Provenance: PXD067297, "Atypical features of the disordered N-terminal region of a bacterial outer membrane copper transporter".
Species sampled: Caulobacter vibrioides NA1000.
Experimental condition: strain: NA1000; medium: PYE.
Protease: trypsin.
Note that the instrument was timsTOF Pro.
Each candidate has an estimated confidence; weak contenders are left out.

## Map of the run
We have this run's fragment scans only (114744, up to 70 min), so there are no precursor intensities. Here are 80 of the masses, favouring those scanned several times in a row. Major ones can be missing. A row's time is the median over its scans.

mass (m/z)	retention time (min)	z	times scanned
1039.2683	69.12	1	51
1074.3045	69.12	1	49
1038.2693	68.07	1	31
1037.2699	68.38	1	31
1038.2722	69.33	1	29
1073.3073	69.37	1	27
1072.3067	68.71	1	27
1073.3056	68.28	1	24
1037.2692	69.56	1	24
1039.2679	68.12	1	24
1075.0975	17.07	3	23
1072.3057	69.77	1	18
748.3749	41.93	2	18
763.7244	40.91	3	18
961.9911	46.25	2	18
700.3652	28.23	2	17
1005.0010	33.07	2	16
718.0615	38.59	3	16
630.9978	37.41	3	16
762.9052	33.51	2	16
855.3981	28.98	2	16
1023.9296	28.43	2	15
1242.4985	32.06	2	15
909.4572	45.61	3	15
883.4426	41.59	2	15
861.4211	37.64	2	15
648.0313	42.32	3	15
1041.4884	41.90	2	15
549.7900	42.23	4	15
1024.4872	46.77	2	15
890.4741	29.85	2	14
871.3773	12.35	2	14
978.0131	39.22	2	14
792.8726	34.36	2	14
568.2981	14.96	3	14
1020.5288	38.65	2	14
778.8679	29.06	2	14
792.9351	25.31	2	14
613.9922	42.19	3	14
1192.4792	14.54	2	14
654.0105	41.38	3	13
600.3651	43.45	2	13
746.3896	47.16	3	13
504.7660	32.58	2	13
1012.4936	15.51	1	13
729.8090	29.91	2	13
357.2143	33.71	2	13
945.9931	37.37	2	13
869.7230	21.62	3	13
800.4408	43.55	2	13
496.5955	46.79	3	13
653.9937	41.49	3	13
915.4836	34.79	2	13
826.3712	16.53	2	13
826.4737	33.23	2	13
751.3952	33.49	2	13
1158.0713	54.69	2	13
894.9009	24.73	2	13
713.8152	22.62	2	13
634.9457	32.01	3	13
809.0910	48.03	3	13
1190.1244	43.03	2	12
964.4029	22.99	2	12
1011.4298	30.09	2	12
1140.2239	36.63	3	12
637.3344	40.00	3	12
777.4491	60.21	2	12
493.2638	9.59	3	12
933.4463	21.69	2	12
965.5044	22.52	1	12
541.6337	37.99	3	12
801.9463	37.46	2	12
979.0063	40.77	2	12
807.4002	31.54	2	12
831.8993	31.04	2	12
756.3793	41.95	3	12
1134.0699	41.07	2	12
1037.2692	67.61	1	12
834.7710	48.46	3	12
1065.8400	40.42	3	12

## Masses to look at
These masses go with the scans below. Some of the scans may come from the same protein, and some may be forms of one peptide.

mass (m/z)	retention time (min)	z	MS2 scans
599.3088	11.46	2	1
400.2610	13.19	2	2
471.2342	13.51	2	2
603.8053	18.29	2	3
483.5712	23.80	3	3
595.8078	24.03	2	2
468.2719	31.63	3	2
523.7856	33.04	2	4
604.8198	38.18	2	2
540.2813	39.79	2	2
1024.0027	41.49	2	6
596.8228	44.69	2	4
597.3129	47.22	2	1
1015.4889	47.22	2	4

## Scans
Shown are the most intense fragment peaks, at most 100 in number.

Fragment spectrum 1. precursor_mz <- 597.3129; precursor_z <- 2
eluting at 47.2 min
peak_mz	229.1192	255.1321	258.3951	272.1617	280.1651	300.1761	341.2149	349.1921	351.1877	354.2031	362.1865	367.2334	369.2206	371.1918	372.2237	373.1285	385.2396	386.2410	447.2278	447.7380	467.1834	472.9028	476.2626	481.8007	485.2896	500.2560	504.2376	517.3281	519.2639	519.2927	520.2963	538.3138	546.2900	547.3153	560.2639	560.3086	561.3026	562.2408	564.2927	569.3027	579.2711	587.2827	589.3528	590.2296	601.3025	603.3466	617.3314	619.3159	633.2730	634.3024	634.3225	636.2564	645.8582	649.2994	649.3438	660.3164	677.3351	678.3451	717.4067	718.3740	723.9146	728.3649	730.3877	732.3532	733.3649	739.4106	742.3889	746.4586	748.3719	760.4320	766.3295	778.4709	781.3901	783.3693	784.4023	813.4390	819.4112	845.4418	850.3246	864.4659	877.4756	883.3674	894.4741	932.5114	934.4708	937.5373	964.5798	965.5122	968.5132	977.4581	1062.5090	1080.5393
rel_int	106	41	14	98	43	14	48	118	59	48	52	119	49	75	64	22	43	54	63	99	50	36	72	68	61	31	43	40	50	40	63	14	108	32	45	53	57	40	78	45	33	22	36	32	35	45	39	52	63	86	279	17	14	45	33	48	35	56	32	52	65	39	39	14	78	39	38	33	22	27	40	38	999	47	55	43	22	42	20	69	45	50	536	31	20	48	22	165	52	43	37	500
Peak labels: 781.3901 (y7) | 894.4741 (y8) | 1080.5393 (y10) | 634.3225 (y6) | 965.5122 (y9) | 349.1921 (y3) | 229.1192 (b2) | 447.7380 (y8^2) | 272.1617 (a3) | 560.3086 (b5) | 845.4418 (b8) | 519.2927 (y5) | 728.3649 (b7-H2O)
First choice: LN(deam)ALFDAVMAK
Confidence in the match: firm, 99%
Source protein: Conserved hypothetical cytosolic protein (CCNA_01139, A0A0H3C6K4)

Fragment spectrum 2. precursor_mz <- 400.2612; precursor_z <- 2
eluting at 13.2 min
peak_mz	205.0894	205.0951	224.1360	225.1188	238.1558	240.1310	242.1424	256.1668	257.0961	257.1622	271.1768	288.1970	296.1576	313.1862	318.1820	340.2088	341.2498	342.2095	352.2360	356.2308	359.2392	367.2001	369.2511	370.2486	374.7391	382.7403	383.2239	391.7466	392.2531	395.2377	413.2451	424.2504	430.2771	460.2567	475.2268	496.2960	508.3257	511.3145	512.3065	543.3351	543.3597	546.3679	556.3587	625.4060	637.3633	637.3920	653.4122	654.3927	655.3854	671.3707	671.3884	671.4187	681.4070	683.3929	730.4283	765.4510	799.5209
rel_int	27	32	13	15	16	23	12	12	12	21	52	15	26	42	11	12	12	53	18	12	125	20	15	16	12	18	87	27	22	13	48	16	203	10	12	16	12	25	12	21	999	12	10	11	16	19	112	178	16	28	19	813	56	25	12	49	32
Peak labels: 543.3597 (y5) | 671.4187 (y6) | 430.2771 (y4) | 654.3927 (y6-NH3) | 359.2392 (y3) | 342.2095 (y3-NH3) | 271.1768 (y2-NH3) | 413.2451 (y4-NH3) | 313.1862 (int. QLA) | 391.7466 (precursor-NH3^2) | 240.1310 (b2-NH3) | 257.1622 (b2) | 352.2360 (b3-H2O) | 424.2504 (b4-NH3) | 370.2486 (b3) | 369.2511 (int. LAAL) | 256.1668 (int. LAA) | 625.4060 (b6)
First choice: KQLAALR
Confidence in the match: firm, 99%
Source protein: Conserved hypothetical cytosolic protein (CCNA_01139, A0A0H3C6K4)

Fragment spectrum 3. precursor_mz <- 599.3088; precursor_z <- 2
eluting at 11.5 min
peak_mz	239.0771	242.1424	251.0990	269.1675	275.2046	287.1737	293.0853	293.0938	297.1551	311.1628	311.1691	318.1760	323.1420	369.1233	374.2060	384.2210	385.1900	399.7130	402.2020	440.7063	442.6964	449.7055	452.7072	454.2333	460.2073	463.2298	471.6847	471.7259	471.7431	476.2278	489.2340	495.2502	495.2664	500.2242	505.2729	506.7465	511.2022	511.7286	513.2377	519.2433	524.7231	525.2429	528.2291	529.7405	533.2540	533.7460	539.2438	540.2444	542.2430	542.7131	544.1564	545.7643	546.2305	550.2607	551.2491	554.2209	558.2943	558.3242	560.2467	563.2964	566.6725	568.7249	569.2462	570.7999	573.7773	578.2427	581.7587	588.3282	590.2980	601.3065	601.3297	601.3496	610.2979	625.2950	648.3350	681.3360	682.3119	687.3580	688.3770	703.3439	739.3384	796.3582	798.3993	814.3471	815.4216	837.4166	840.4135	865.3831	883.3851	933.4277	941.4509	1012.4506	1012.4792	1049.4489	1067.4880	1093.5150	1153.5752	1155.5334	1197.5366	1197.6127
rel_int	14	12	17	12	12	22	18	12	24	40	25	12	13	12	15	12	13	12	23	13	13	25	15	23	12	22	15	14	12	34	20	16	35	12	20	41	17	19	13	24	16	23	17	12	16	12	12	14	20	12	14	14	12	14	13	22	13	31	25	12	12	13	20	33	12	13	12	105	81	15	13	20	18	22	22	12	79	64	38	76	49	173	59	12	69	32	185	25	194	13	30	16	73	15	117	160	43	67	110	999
Peak labels: 1197.6127 (precursor) | 840.4135 (y7) | 588.3282 (y5) | 590.2980 (precursor-H2O^2) | 703.3439 (y6) | 1012.4792 (y9) | 506.7465 (y9^2) | 495.2664 (b5) | 570.7999 (y10^2) | 837.4166 (b9) | 941.4509 (y8) | 610.2979 (b6) | 681.3360 (b7)
First choice: GKATHDAGVWR
Confidence in the match: firm, 99%
Source protein: Conserved hypothetical cytosolic protein (CCNA_01139, A0A0H3C6K4)
Apparently also in the isolation window: GGSISGGGYGSGGGK, charge 2, m/z 599.28; its peaks: 318.1760 (y4) | 625.2950 (y7) | 682.3119 (y8) | 739.3384 (y9) | 796.3582 (y10) | 883.3851 (y11)

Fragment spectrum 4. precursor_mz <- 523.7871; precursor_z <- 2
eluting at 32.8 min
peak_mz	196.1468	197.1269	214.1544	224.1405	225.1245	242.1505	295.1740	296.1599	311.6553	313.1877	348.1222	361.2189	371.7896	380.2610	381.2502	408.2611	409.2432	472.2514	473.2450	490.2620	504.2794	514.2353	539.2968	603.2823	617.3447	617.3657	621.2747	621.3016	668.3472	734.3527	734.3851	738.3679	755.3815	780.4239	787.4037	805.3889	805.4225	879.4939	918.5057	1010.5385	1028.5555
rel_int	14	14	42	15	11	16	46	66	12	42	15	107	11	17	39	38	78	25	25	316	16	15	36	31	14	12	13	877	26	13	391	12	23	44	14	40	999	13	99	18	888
Peak labels: 805.4225 (y7) | 621.3016 (y5) | 734.3851 (y6) | 490.2620 (y4) | 361.2189 (y3) | 918.5057 (y8) | 409.2432 (b4-NH3) | 296.1599 (b3-NH3) | 295.1740 (b3-H2O) | 214.1544 (a2) | 313.1877 (b3) | 408.2611 (b4-H2O) | 539.2968 (b5-H2O) | 668.3472 (b6-H2O) | 472.2514 (y4-H2O) | 755.3815 (b7-H2O) | 242.1505 (b2) | 224.1405 (b2-H2O) | 348.1222 (int. MES) | 225.1245 (b2-NH3)
First choice: QIALMESVR
Confidence in the match: firm, 99%
Source protein: Conserved hypothetical cytosolic protein (CCNA_01139, A0A0H3C6K4)

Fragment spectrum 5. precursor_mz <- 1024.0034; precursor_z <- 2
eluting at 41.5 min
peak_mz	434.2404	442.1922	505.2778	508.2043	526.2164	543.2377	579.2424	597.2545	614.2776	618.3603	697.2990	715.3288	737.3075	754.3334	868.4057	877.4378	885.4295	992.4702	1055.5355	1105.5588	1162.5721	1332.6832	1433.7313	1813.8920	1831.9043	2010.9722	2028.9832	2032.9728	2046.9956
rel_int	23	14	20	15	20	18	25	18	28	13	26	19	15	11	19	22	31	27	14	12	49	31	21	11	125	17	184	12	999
Peak labels: 2046.9956 (precursor) | 1831.9043 (y18) | 1162.5721 (y11) | 1332.6832 (y13) | 885.4295 (b9) | 614.2776 (b6) | 992.4702 (y9) | 434.2404 (y3) | 877.4378 (y8) | 1433.7313 (y14) | 526.2164 (b5-NH3) | 505.2778 (y4) | 715.3288 (b7) | 868.4057 (b9-NH3) | 597.2545 (b6-NH3) | 543.2377 (b5) | 442.1922 (b4) | 1055.5355 (b11) | 618.3603 (y5) | 1105.5588 (y10) | 754.3334 (b8-H2O) | 1813.8920 (y18-H2O)
First choice: QSPETATGLGIDSGDLAWTK
Confidence in the match: firm, 99%
Source protein: Conserved hypothetical cytosolic protein (CCNA_01139, A0A0H3C6K4)

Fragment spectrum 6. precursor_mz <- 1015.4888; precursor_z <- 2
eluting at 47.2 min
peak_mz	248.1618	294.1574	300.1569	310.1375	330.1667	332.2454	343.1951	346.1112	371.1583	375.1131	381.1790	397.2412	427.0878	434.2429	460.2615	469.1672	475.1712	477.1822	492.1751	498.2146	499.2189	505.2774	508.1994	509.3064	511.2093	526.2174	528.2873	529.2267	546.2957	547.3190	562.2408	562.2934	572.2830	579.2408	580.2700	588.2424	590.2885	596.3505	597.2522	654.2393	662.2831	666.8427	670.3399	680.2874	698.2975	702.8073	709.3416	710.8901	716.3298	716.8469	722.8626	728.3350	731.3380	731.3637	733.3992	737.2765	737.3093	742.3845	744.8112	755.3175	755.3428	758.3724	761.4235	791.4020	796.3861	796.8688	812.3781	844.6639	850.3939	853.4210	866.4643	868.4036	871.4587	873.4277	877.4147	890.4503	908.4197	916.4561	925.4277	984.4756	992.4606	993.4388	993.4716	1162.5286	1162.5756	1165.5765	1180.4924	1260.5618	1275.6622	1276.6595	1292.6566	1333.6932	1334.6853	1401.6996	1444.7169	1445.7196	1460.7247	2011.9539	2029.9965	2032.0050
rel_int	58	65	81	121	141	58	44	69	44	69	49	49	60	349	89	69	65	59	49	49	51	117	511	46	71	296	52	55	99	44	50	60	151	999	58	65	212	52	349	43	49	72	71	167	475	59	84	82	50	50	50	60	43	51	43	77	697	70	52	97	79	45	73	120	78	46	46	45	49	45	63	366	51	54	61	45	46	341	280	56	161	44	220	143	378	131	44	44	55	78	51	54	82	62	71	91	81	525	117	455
Relative to scan 5, the neutral mass is about 17.03 Da lighter. The peaks in common include that scan's y3, y4, y9 and y11. Shifted by that mass: scan 5's b5 to 526.2174, b6 to 597.2522, b7 to 698.2975, b9 to 868.4036.
Peak labels: 579.2408 (b6-H2O) | 737.3093 (b8-H2O) | 508.1994 (b5-H2O) | 698.2975 (b7) | 1162.5756 (y11) | 868.4036 (b9) | 434.2429 (y3) | 597.2522 (b6) | 916.4561 (y18^2) | 526.2174 (b5) | 925.4277 (b10) | 680.2874 (b7-H2O) | 992.4606 (y9) | 505.2774 (y4) | 755.3175 (b8) | 300.1569 (int. DLA) | 1276.6595 (y12 isotope) | 666.8427 (y13^2) | 375.1131 (int. DSGD) | 248.1618 (y2) | 1275.6622 (y12) | 850.3939 (b9-H2O) | 343.1951 (int. ATGL) | 733.3992 (y6)
First choice: (pyro)-QSPETATGLGIDSGDLAWTK
Confidence in the match: firm, 99%
Source protein: Conserved hypothetical cytosolic protein (CCNA_01139, A0A0H3C6K4)

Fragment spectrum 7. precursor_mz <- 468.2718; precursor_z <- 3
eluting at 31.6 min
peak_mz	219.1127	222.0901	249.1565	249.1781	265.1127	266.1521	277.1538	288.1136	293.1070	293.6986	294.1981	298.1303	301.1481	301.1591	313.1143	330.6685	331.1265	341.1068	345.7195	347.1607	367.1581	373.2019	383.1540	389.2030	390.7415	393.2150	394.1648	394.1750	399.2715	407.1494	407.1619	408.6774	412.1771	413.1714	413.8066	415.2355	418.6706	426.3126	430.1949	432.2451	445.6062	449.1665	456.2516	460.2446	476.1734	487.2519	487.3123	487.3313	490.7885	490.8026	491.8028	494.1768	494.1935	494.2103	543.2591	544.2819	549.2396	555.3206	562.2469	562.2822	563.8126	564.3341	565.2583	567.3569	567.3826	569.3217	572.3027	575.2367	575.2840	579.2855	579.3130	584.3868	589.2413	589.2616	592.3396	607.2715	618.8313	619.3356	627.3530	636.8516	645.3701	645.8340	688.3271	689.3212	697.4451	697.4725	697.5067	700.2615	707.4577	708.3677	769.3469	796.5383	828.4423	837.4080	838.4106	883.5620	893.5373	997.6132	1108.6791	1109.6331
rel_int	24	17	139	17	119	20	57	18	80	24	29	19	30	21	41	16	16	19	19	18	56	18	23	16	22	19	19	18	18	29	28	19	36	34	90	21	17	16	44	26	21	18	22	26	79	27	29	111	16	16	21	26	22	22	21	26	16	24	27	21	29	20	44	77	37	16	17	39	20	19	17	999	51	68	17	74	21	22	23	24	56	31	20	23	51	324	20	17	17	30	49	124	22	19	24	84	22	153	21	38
Peak labels: 584.3868 (y5) | 697.4725 (y6) | 997.6132 (y9) | 249.1565 (a2) | 796.5383 (y7) | 487.3313 (y4) | 567.3569 (y5-NH3) | 607.2715 (b5) | 589.2616 (b5-H2O) | 277.1538 (b2) | 430.1949 (int. ENSV) | 313.1143 (int. ENS-H2O) | 1109.6331 (y10-NH3) | 301.1481 (int. NSV) | 636.8516 (y11-NH3^2) | 555.3206 (y10-NH3^2) | 688.3271 (b6-H2O) | 399.2715 (y3-NH3) | 331.1265 (int. ENS)
First choice: IYENSVLPALKR
Confidence in the match: firm, 99%
Source protein: Conserved hypothetical cytosolic protein (CCNA_01139, A0A0H3C6K4)

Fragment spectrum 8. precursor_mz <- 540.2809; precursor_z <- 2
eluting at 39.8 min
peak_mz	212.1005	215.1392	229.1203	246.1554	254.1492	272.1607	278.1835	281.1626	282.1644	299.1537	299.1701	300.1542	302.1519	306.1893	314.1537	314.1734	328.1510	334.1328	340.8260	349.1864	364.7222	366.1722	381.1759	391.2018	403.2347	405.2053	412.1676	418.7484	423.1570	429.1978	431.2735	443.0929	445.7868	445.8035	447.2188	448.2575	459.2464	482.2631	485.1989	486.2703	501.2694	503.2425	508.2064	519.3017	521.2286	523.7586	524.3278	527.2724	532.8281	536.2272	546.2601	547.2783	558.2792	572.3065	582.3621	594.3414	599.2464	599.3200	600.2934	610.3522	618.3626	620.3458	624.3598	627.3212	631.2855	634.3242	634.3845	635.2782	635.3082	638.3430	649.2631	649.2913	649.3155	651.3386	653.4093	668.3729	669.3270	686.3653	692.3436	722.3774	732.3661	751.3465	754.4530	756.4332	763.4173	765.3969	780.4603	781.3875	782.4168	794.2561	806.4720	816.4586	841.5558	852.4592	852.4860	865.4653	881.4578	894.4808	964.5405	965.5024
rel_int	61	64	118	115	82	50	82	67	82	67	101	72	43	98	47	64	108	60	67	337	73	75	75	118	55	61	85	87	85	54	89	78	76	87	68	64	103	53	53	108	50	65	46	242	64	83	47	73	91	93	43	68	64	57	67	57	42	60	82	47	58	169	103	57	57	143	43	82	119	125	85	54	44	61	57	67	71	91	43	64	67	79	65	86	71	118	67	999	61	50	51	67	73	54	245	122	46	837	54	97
Against scan 1, this peptide measures about 114.06 Da lighter. Recurring here: that scan's y3, y5, y6, y7, y8 and y9.
Peak labels: 781.3875 (y7) | 894.4808 (y8) | 349.1864 (y3) | 519.3017 (y5) | 634.3242 (y6) | 391.2018 (y7^2) | 299.1701 (b3) | 965.5024 (y9) | 447.2188 (int. ALFD) | 281.1626 (b3-H2O) | 448.2575 (y4) | 302.1519 (int. AVM)
First choice: NALFDAVMAK
Confidence in the match: firm, 99%
Source protein: Conserved hypothetical cytosolic protein (CCNA_01139, A0A0H3C6K4)

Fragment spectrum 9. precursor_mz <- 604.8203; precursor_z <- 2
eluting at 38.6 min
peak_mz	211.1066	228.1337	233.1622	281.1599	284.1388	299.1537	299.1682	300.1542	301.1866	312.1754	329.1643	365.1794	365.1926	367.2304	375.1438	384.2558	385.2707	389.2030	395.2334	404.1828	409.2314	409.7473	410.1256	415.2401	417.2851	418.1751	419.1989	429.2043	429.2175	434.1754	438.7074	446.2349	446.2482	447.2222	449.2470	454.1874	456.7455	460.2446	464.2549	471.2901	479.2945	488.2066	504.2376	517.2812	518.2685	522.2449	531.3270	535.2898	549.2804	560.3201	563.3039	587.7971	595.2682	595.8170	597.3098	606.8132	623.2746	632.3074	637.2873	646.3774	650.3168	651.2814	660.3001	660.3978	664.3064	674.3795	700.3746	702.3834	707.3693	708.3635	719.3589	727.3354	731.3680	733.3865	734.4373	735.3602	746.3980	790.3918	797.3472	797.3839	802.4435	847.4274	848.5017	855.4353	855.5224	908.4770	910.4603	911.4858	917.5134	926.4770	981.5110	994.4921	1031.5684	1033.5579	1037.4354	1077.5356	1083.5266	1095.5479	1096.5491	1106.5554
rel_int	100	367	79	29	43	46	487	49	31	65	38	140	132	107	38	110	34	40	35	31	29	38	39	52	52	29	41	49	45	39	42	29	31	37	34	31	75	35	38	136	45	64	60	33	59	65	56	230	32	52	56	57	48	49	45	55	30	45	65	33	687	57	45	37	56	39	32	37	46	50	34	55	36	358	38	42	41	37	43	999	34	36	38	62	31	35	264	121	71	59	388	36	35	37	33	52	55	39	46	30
Peak labels: 797.3839 (y7) | 650.3168 (y6) | 299.1682 (b3) | 981.5110 (y9) | 228.1337 (b2) | 733.3865 (y7-CH4SO) | 910.4603 (y8) | 535.2898 (y5) | 365.1794 (y3) | 471.2901 (y5-CH4SO) | 211.1066 (b2-NH3) | 518.2685 (y5-NH3) | 1077.5356 (y10-H2O) | 595.8170 (precursor-H2O^2) | 1096.5491 (y10 isotope) | 632.3074 (y6-H2O) | 1095.5479 (y10) | 464.2549 (y4) | 447.2222 (y4-NH3) | 395.2334 (b4-NH3) | 301.1866 (y3-CH4SO) | 281.1599 (b3-H2O)
First choice: LNALFDAVM(ox)AK
Confidence in the match: firm, 99%
Source protein: Conserved hypothetical cytosolic protein (CCNA_01139, A0A0H3C6K4)

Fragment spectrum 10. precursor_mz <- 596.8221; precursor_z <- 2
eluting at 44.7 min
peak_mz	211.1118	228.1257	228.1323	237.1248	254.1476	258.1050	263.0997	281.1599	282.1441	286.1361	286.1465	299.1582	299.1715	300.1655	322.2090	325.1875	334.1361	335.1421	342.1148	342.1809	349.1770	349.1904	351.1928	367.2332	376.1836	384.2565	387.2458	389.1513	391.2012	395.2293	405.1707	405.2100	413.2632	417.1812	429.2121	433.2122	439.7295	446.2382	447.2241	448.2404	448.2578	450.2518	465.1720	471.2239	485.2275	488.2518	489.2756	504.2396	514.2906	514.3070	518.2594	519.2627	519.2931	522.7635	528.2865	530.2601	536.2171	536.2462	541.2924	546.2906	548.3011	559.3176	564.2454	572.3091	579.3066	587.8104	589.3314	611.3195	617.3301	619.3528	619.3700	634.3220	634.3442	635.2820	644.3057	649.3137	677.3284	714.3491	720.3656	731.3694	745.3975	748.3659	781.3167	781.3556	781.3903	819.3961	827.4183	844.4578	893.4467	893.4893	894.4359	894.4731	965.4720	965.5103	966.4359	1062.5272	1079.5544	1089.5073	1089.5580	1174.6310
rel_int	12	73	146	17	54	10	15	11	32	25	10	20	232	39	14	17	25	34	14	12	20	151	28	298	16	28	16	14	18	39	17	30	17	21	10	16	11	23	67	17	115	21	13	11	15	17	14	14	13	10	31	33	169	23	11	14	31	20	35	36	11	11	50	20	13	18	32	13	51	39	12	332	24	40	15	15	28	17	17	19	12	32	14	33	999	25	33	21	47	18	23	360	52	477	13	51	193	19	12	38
Against scan 1, the neutral mass is about 0.98 Da lighter. The peaks in common include that scan's y3, y5, y6, y7, y8 and y9. Moved by the same mass: that scan's b2 to 228.1323, b5 to 559.3176, b8 to 844.4578, y10 to 1079.5544.
Peak labels: 781.3903 (y7) | 965.5103 (y9) | 894.4731 (y8) | 634.3220 (y6) | 299.1715 (b3) | 1079.5544 (y10) | 519.2931 (y5) | 349.1904 (y3) | 228.1323 (b2) | 448.2578 (y4) | 447.2241 (int. ALFD) | 1062.5272 (y10-NH3) | 395.2293 (b4-NH3) | 282.1441 (b3-NH3) | 446.2382 (int. NALF) | 844.4578 (b8) | 417.1812 (int. DAVM) | 391.2012 (y7^2) | 376.1836 (int. LFD) | 559.3176 (b5) | 281.1599 (b3-H2O)
First choice: LNALFDAVMAK
Confidence in the match: firm, 99%
Source protein: Conserved hypothetical cytosolic protein (CCNA_01139, A0A0H3C6K4)

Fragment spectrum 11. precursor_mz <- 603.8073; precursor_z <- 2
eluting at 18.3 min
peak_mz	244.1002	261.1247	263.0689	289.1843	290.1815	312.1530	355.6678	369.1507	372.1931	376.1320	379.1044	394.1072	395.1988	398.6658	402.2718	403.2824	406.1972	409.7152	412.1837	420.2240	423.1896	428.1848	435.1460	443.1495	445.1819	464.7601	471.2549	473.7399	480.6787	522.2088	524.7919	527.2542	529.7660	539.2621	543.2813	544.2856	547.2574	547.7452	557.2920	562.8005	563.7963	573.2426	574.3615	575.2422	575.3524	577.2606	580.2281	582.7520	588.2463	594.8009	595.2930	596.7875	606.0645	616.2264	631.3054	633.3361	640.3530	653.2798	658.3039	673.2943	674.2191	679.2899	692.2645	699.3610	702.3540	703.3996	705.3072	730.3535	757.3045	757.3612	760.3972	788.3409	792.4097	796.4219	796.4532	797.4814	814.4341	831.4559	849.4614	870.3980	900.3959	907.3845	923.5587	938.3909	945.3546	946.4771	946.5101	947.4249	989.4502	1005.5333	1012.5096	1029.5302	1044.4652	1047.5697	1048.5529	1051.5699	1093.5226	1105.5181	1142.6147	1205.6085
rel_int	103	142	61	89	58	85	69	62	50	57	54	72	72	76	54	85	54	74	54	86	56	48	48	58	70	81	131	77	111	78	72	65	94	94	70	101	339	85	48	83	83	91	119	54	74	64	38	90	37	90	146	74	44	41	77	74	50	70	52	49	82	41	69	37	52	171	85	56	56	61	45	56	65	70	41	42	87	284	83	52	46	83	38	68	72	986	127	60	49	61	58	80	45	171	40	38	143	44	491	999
Peak labels: 946.4771 (y9) | 547.2574 (y10^2) | 831.4559 (y8) | 703.3996 (y7) | 595.2930 (precursor-NH3^2) | 1093.5226 (y10) | 261.1247 (b2) | 574.3615 (y6) | 594.8009 (precursor-H2O^2) | 289.1843 (y3) | 814.4341 (y8-NH3) | 312.1530 (b3-CH4SO) | 473.7399 (y9^2) | 402.2718 (y4) | 989.4502 (b9) | 900.3959 (b8-H2O) | 616.2264 (b5-NH3)
First choice: LM(ox)DQETALAAK
Confidence in the match: firm, 99%
Source protein: Conserved hypothetical cytosolic protein (CCNA_01139, A0A0H3C6K4)

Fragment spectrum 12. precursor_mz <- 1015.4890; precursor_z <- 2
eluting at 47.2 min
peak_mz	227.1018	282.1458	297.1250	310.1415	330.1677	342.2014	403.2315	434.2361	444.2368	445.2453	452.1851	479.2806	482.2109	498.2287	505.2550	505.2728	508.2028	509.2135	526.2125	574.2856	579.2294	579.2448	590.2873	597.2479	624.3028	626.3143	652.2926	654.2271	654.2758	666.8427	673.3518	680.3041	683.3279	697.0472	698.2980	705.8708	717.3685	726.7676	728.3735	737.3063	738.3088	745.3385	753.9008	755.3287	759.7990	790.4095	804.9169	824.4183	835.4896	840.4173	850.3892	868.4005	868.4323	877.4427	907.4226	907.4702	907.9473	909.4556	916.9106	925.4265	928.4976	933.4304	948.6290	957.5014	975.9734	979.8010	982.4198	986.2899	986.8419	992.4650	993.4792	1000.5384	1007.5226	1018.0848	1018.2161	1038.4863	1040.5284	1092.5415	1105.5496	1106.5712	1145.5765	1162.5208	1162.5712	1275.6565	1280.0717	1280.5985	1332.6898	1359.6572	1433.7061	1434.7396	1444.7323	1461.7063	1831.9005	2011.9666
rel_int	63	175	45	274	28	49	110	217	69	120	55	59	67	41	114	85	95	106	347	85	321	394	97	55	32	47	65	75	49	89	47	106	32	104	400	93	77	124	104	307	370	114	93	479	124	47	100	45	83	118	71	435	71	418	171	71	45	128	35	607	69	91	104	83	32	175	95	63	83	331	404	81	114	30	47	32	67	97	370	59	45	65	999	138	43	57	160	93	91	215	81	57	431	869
The same precursor as scan 6 and at about the same time. Recurring here: scan 6's b9, b10, y3, y4, y9, y11, y12 and y13^2.
Peak labels: 1162.5712 (y11) | 925.4265 (b10) | 755.3287 (b8) | 868.4005 (b9) | 1831.9005 (y18) | 877.4427 (y8) | 698.2980 (b7) | 579.2448 (b6-H2O) | 1105.5496 (y10) | 526.2125 (b5) | 992.4650 (y9) | 737.3063 (b8-H2O) | 434.2361 (y3) | 907.4226 (b10-H2O) | 1332.6898 (y13) | 1275.6565 (y12) | 508.2028 (b5-H2O) | 1433.7061 (y14) | 666.8427 (y13^2) | 505.2728 (y4) | 717.3685 (y14^2) | 850.3892 (b9-H2O) | 227.1018 (int. PE) | 597.2479 (b6) | 790.4095 (y7) | 907.9473 (y18-NH3^2)
First choice: (pyro)-QSPETATGLGIDSGDLAWTK
Confidence in the match: firm, 99%
Source protein: Conserved hypothetical cytosolic protein (CCNA_01139, A0A0H3C6K4)

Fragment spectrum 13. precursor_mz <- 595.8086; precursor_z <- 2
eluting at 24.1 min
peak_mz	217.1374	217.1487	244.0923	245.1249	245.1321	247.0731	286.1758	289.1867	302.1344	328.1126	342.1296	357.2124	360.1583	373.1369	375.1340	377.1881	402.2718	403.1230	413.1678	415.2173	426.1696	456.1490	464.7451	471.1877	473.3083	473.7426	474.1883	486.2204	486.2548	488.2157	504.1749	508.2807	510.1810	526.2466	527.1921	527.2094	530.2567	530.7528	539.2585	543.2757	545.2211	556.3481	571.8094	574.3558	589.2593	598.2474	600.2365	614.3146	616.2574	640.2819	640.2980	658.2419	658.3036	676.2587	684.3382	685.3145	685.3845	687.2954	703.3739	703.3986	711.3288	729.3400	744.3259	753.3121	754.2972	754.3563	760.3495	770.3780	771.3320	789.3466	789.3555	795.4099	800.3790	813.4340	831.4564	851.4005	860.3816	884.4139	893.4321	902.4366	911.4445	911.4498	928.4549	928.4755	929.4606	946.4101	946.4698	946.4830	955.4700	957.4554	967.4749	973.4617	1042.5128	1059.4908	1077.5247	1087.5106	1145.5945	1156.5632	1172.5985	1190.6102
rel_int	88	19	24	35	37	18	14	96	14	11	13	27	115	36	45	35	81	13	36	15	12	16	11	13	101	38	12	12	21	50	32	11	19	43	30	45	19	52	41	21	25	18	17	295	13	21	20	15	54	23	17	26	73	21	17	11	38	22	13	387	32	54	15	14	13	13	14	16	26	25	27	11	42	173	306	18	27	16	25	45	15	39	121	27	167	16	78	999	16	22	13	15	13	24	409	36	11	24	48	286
Compared with scan 11, this peptide measures about 16.00 Da lighter. Recurring here: that scan's y3, y4, y6, y7, y8, y9 and y9^2. Moved by the same mass: scan 11's b2 to 245.1321, b9 to 973.4617, y10 to 1077.5247.
Peak labels: 946.4830 (y9) | 1077.5247 (y10) | 703.3986 (y7) | 831.4564 (y8) | 574.3558 (y6) | 1190.6102 (precursor) | 929.4606 (y9-NH3) | 360.1583 (b3) | 473.3083 (y5) | 289.1867 (y3) | 217.1374 (a2) | 402.2718 (y4) | 530.7528 (y10-NH3^2) | 488.2157 (b4) | 375.1340 (int. MDQ) | 902.4366 (b8) | 473.7426 (y9^2) | 685.3845 (y7-H2O) | 245.1321 (b2) | 373.1369 (int. DQE) | 504.1749 (int. MDQE) | 357.2124 (int. TALA) | 928.4755 (y9-H2O) | 771.3320 (b7-H2O) | 789.3466 (b7) | 244.0923 (int. DQ) | 600.2365 (b5-NH3) | 530.2567 (y10-H2O^2) | 247.0731 (int. MD) | 556.3481 (y6-H2O) | 884.4139 (b8-H2O) | 415.2173 (int. ETAL) | 973.4617 (b9) | 286.1758 (int. TAL) | 302.1344 (int. ETA) | 471.1877 (b4-NH3) | 464.7451 (y9-H2O^2)
First choice: LMDQETALAAK
Confidence in the match: firm, 99%
Source protein: Conserved hypothetical cytosolic protein (CCNA_01139, A0A0H3C6K4)

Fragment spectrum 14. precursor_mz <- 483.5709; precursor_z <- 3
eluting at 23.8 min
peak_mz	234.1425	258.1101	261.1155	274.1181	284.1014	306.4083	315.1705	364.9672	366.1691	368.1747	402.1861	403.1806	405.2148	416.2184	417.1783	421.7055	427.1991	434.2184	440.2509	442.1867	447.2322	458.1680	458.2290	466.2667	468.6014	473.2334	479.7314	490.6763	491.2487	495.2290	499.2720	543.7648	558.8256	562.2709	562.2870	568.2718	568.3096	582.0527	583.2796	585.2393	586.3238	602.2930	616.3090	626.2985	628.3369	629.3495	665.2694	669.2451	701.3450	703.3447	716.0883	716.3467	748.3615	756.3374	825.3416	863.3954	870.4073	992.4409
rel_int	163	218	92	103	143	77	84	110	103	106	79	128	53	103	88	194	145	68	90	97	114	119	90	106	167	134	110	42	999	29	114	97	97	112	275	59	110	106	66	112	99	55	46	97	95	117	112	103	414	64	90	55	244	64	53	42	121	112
Peak labels: 491.2487 (y5) | 701.3450 (b7) | 562.2870 (y6) | 748.3615 (y7) | 258.1101 (int. AGE) | 234.1425 (y2) | 473.2334 (y5-H2O) | 870.4073 (b8-NH3) | 479.7314 (b9^2) | 568.3096 (b6-H2O) | 366.1691 (y7-NH3^2) | 416.2184 (y4-H2O) | 586.3238 (b6) | 543.7648 (y11-H2O^2) | 440.2509 (b4-H2O) | 434.2184 (y4) | 863.3954 (y8)
First choice: DKTIAGDWAGEASK
Confidence in the match: good, 90%
Source protein: Conserved hypothetical cytosolic protein (CCNA_01139, A0A0H3C6K4)

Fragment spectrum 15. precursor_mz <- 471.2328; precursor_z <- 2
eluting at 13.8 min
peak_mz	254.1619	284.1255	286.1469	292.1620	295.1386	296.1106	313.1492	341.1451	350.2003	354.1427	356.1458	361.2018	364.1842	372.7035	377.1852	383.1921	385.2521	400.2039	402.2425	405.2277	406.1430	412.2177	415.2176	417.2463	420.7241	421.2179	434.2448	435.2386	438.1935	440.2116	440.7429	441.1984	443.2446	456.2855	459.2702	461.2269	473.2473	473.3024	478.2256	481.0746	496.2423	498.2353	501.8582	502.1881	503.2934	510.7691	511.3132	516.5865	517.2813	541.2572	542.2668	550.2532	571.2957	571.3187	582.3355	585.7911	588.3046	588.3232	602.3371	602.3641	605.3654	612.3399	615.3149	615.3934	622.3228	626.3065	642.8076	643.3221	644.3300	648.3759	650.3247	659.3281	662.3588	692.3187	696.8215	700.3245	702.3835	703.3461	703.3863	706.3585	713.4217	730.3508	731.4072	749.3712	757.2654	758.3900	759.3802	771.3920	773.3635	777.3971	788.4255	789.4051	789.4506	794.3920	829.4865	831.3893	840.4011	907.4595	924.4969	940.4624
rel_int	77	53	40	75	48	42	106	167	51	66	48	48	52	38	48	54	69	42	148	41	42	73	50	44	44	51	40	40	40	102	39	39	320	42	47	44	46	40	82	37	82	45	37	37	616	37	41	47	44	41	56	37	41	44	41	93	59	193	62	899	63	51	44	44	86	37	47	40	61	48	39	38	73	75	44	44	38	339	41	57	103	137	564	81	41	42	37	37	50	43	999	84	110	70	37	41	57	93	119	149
Against scan 3, the neutral mass is about 256.15 Da lighter. Recurring here: that scan's y5, y6 and y7. Moved by the same mass: scan 3's b6 to 354.1427 (b3 here).
Peak labels: 703.3461 (y6) | 443.2446 (y3-NH3) | 588.3232 (y5) | 354.1427 (b3) | 840.4011 (y7) | 361.2018 (y2) | 517.2813 (y4) | 571.2957 (y5-NH3) | 286.1469 (y5-NH3^2)
First choice: THDAGVWR
Confidence in the match: tentative, 60%
Source protein: Conserved hypothetical cytosolic protein (CCNA_01139, A0A0H3C6K4), if the peptide is right

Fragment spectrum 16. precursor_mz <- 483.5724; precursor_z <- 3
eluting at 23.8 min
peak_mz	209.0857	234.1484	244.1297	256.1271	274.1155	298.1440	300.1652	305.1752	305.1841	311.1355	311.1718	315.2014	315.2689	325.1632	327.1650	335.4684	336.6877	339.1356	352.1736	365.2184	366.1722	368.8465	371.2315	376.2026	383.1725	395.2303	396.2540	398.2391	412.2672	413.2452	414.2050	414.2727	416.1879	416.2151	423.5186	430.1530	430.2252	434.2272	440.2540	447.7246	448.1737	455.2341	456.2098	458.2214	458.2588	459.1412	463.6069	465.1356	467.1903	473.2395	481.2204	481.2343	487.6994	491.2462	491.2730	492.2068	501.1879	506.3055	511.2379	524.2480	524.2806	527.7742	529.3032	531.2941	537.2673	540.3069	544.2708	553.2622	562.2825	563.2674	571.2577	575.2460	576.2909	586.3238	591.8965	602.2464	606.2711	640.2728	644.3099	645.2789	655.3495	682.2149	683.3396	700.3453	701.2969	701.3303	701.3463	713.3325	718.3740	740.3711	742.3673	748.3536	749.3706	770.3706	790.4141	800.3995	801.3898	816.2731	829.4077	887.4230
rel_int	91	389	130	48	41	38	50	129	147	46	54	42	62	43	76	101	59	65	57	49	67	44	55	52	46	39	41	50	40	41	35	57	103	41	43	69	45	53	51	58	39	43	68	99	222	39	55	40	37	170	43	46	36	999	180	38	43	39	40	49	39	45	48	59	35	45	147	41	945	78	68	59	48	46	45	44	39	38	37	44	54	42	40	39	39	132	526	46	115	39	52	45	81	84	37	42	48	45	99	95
Same precursor as scan 14 and at about the same time. Shared peaks include scan 14's b6, b7, y2, y4, y5, y6 and y7.
Peak labels: 491.2462 (y5) | 562.2825 (y6) | 701.3463 (b7) | 234.1484 (y2) | 458.2588 (b4) | 473.2395 (y5-H2O) | 305.1841 (y3) | 544.2708 (y6-H2O) | 244.1297 (b2) | 887.4230 (b8) | 327.1650 (b3-H2O) | 366.1722 (y7-NH3^2) | 414.2727 (int. KTIA) | 434.2272 (y4) | 440.2540 (b4-H2O) | 529.3032 (b5) | 586.3238 (b6) | 748.3536 (y7) | 368.8465 (y11^3) | 416.2151 (y4-H2O) | 683.3396 (b7-H2O)
First choice: DKTIAGDWAGEASK
Confidence in the match: firm, 99%
Source protein: Conserved hypothetical cytosolic protein (CCNA_01139, A0A0H3C6K4)

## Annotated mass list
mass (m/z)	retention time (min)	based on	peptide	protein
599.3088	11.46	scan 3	GKATHDAGVWR	Conserved hypothetical cytosolic protein (A0A0H3C6K4)
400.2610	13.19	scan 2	KQLAALR	Conserved hypothetical cytosolic protein (A0A0H3C6K4)
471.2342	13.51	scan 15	THDAGVWR (uncertain)	Conserved hypothetical cytosolic protein (A0A0H3C6K4), if the peptide is right
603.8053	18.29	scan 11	LM(ox)DQETALAAK	Conserved hypothetical cytosolic protein (A0A0H3C6K4)
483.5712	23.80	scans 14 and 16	DKTIAGDWAGEASK	Conserved hypothetical cytosolic protein (A0A0H3C6K4)
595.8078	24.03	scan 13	LMDQETALAAK	Conserved hypothetical cytosolic protein (A0A0H3C6K4)
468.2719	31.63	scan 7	IYENSVLPALKR	Conserved hypothetical cytosolic protein (A0A0H3C6K4)
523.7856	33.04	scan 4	QIALMESVR	Conserved hypothetical cytosolic protein (A0A0H3C6K4)
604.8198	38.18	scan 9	LNALFDAVM(ox)AK	Conserved hypothetical cytosolic protein (A0A0H3C6K4)
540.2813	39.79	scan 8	NALFDAVMAK	Conserved hypothetical cytosolic protein (A0A0H3C6K4)
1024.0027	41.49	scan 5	QSPETATGLGIDSGDLAWTK	Conserved hypothetical cytosolic protein (A0A0H3C6K4)
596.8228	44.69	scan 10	LNALFDAVMAK	Conserved hypothetical cytosolic protein (A0A0H3C6K4)
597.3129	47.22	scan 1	LN(deam)ALFDAVMAK	Conserved hypothetical cytosolic protein (A0A0H3C6K4)
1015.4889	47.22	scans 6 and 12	(pyro)-QSPETATGLGIDSGDLAWTK	Conserved hypothetical cytosolic protein (A0A0H3C6K4)

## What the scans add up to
- Scans 1, 2, 3, 4, 5, 6, 7, 8, 9, 10, 11, 12, 13, 14 and 16: 9 peptides of Conserved hypothetical cytosolic protein (CCNA_01139, A0A0H3C6K4). These scans cover residues 36-46, 50-69, 89-95, 179-189 and 232-277 of its 607 residues. Scan 15 may belong here too.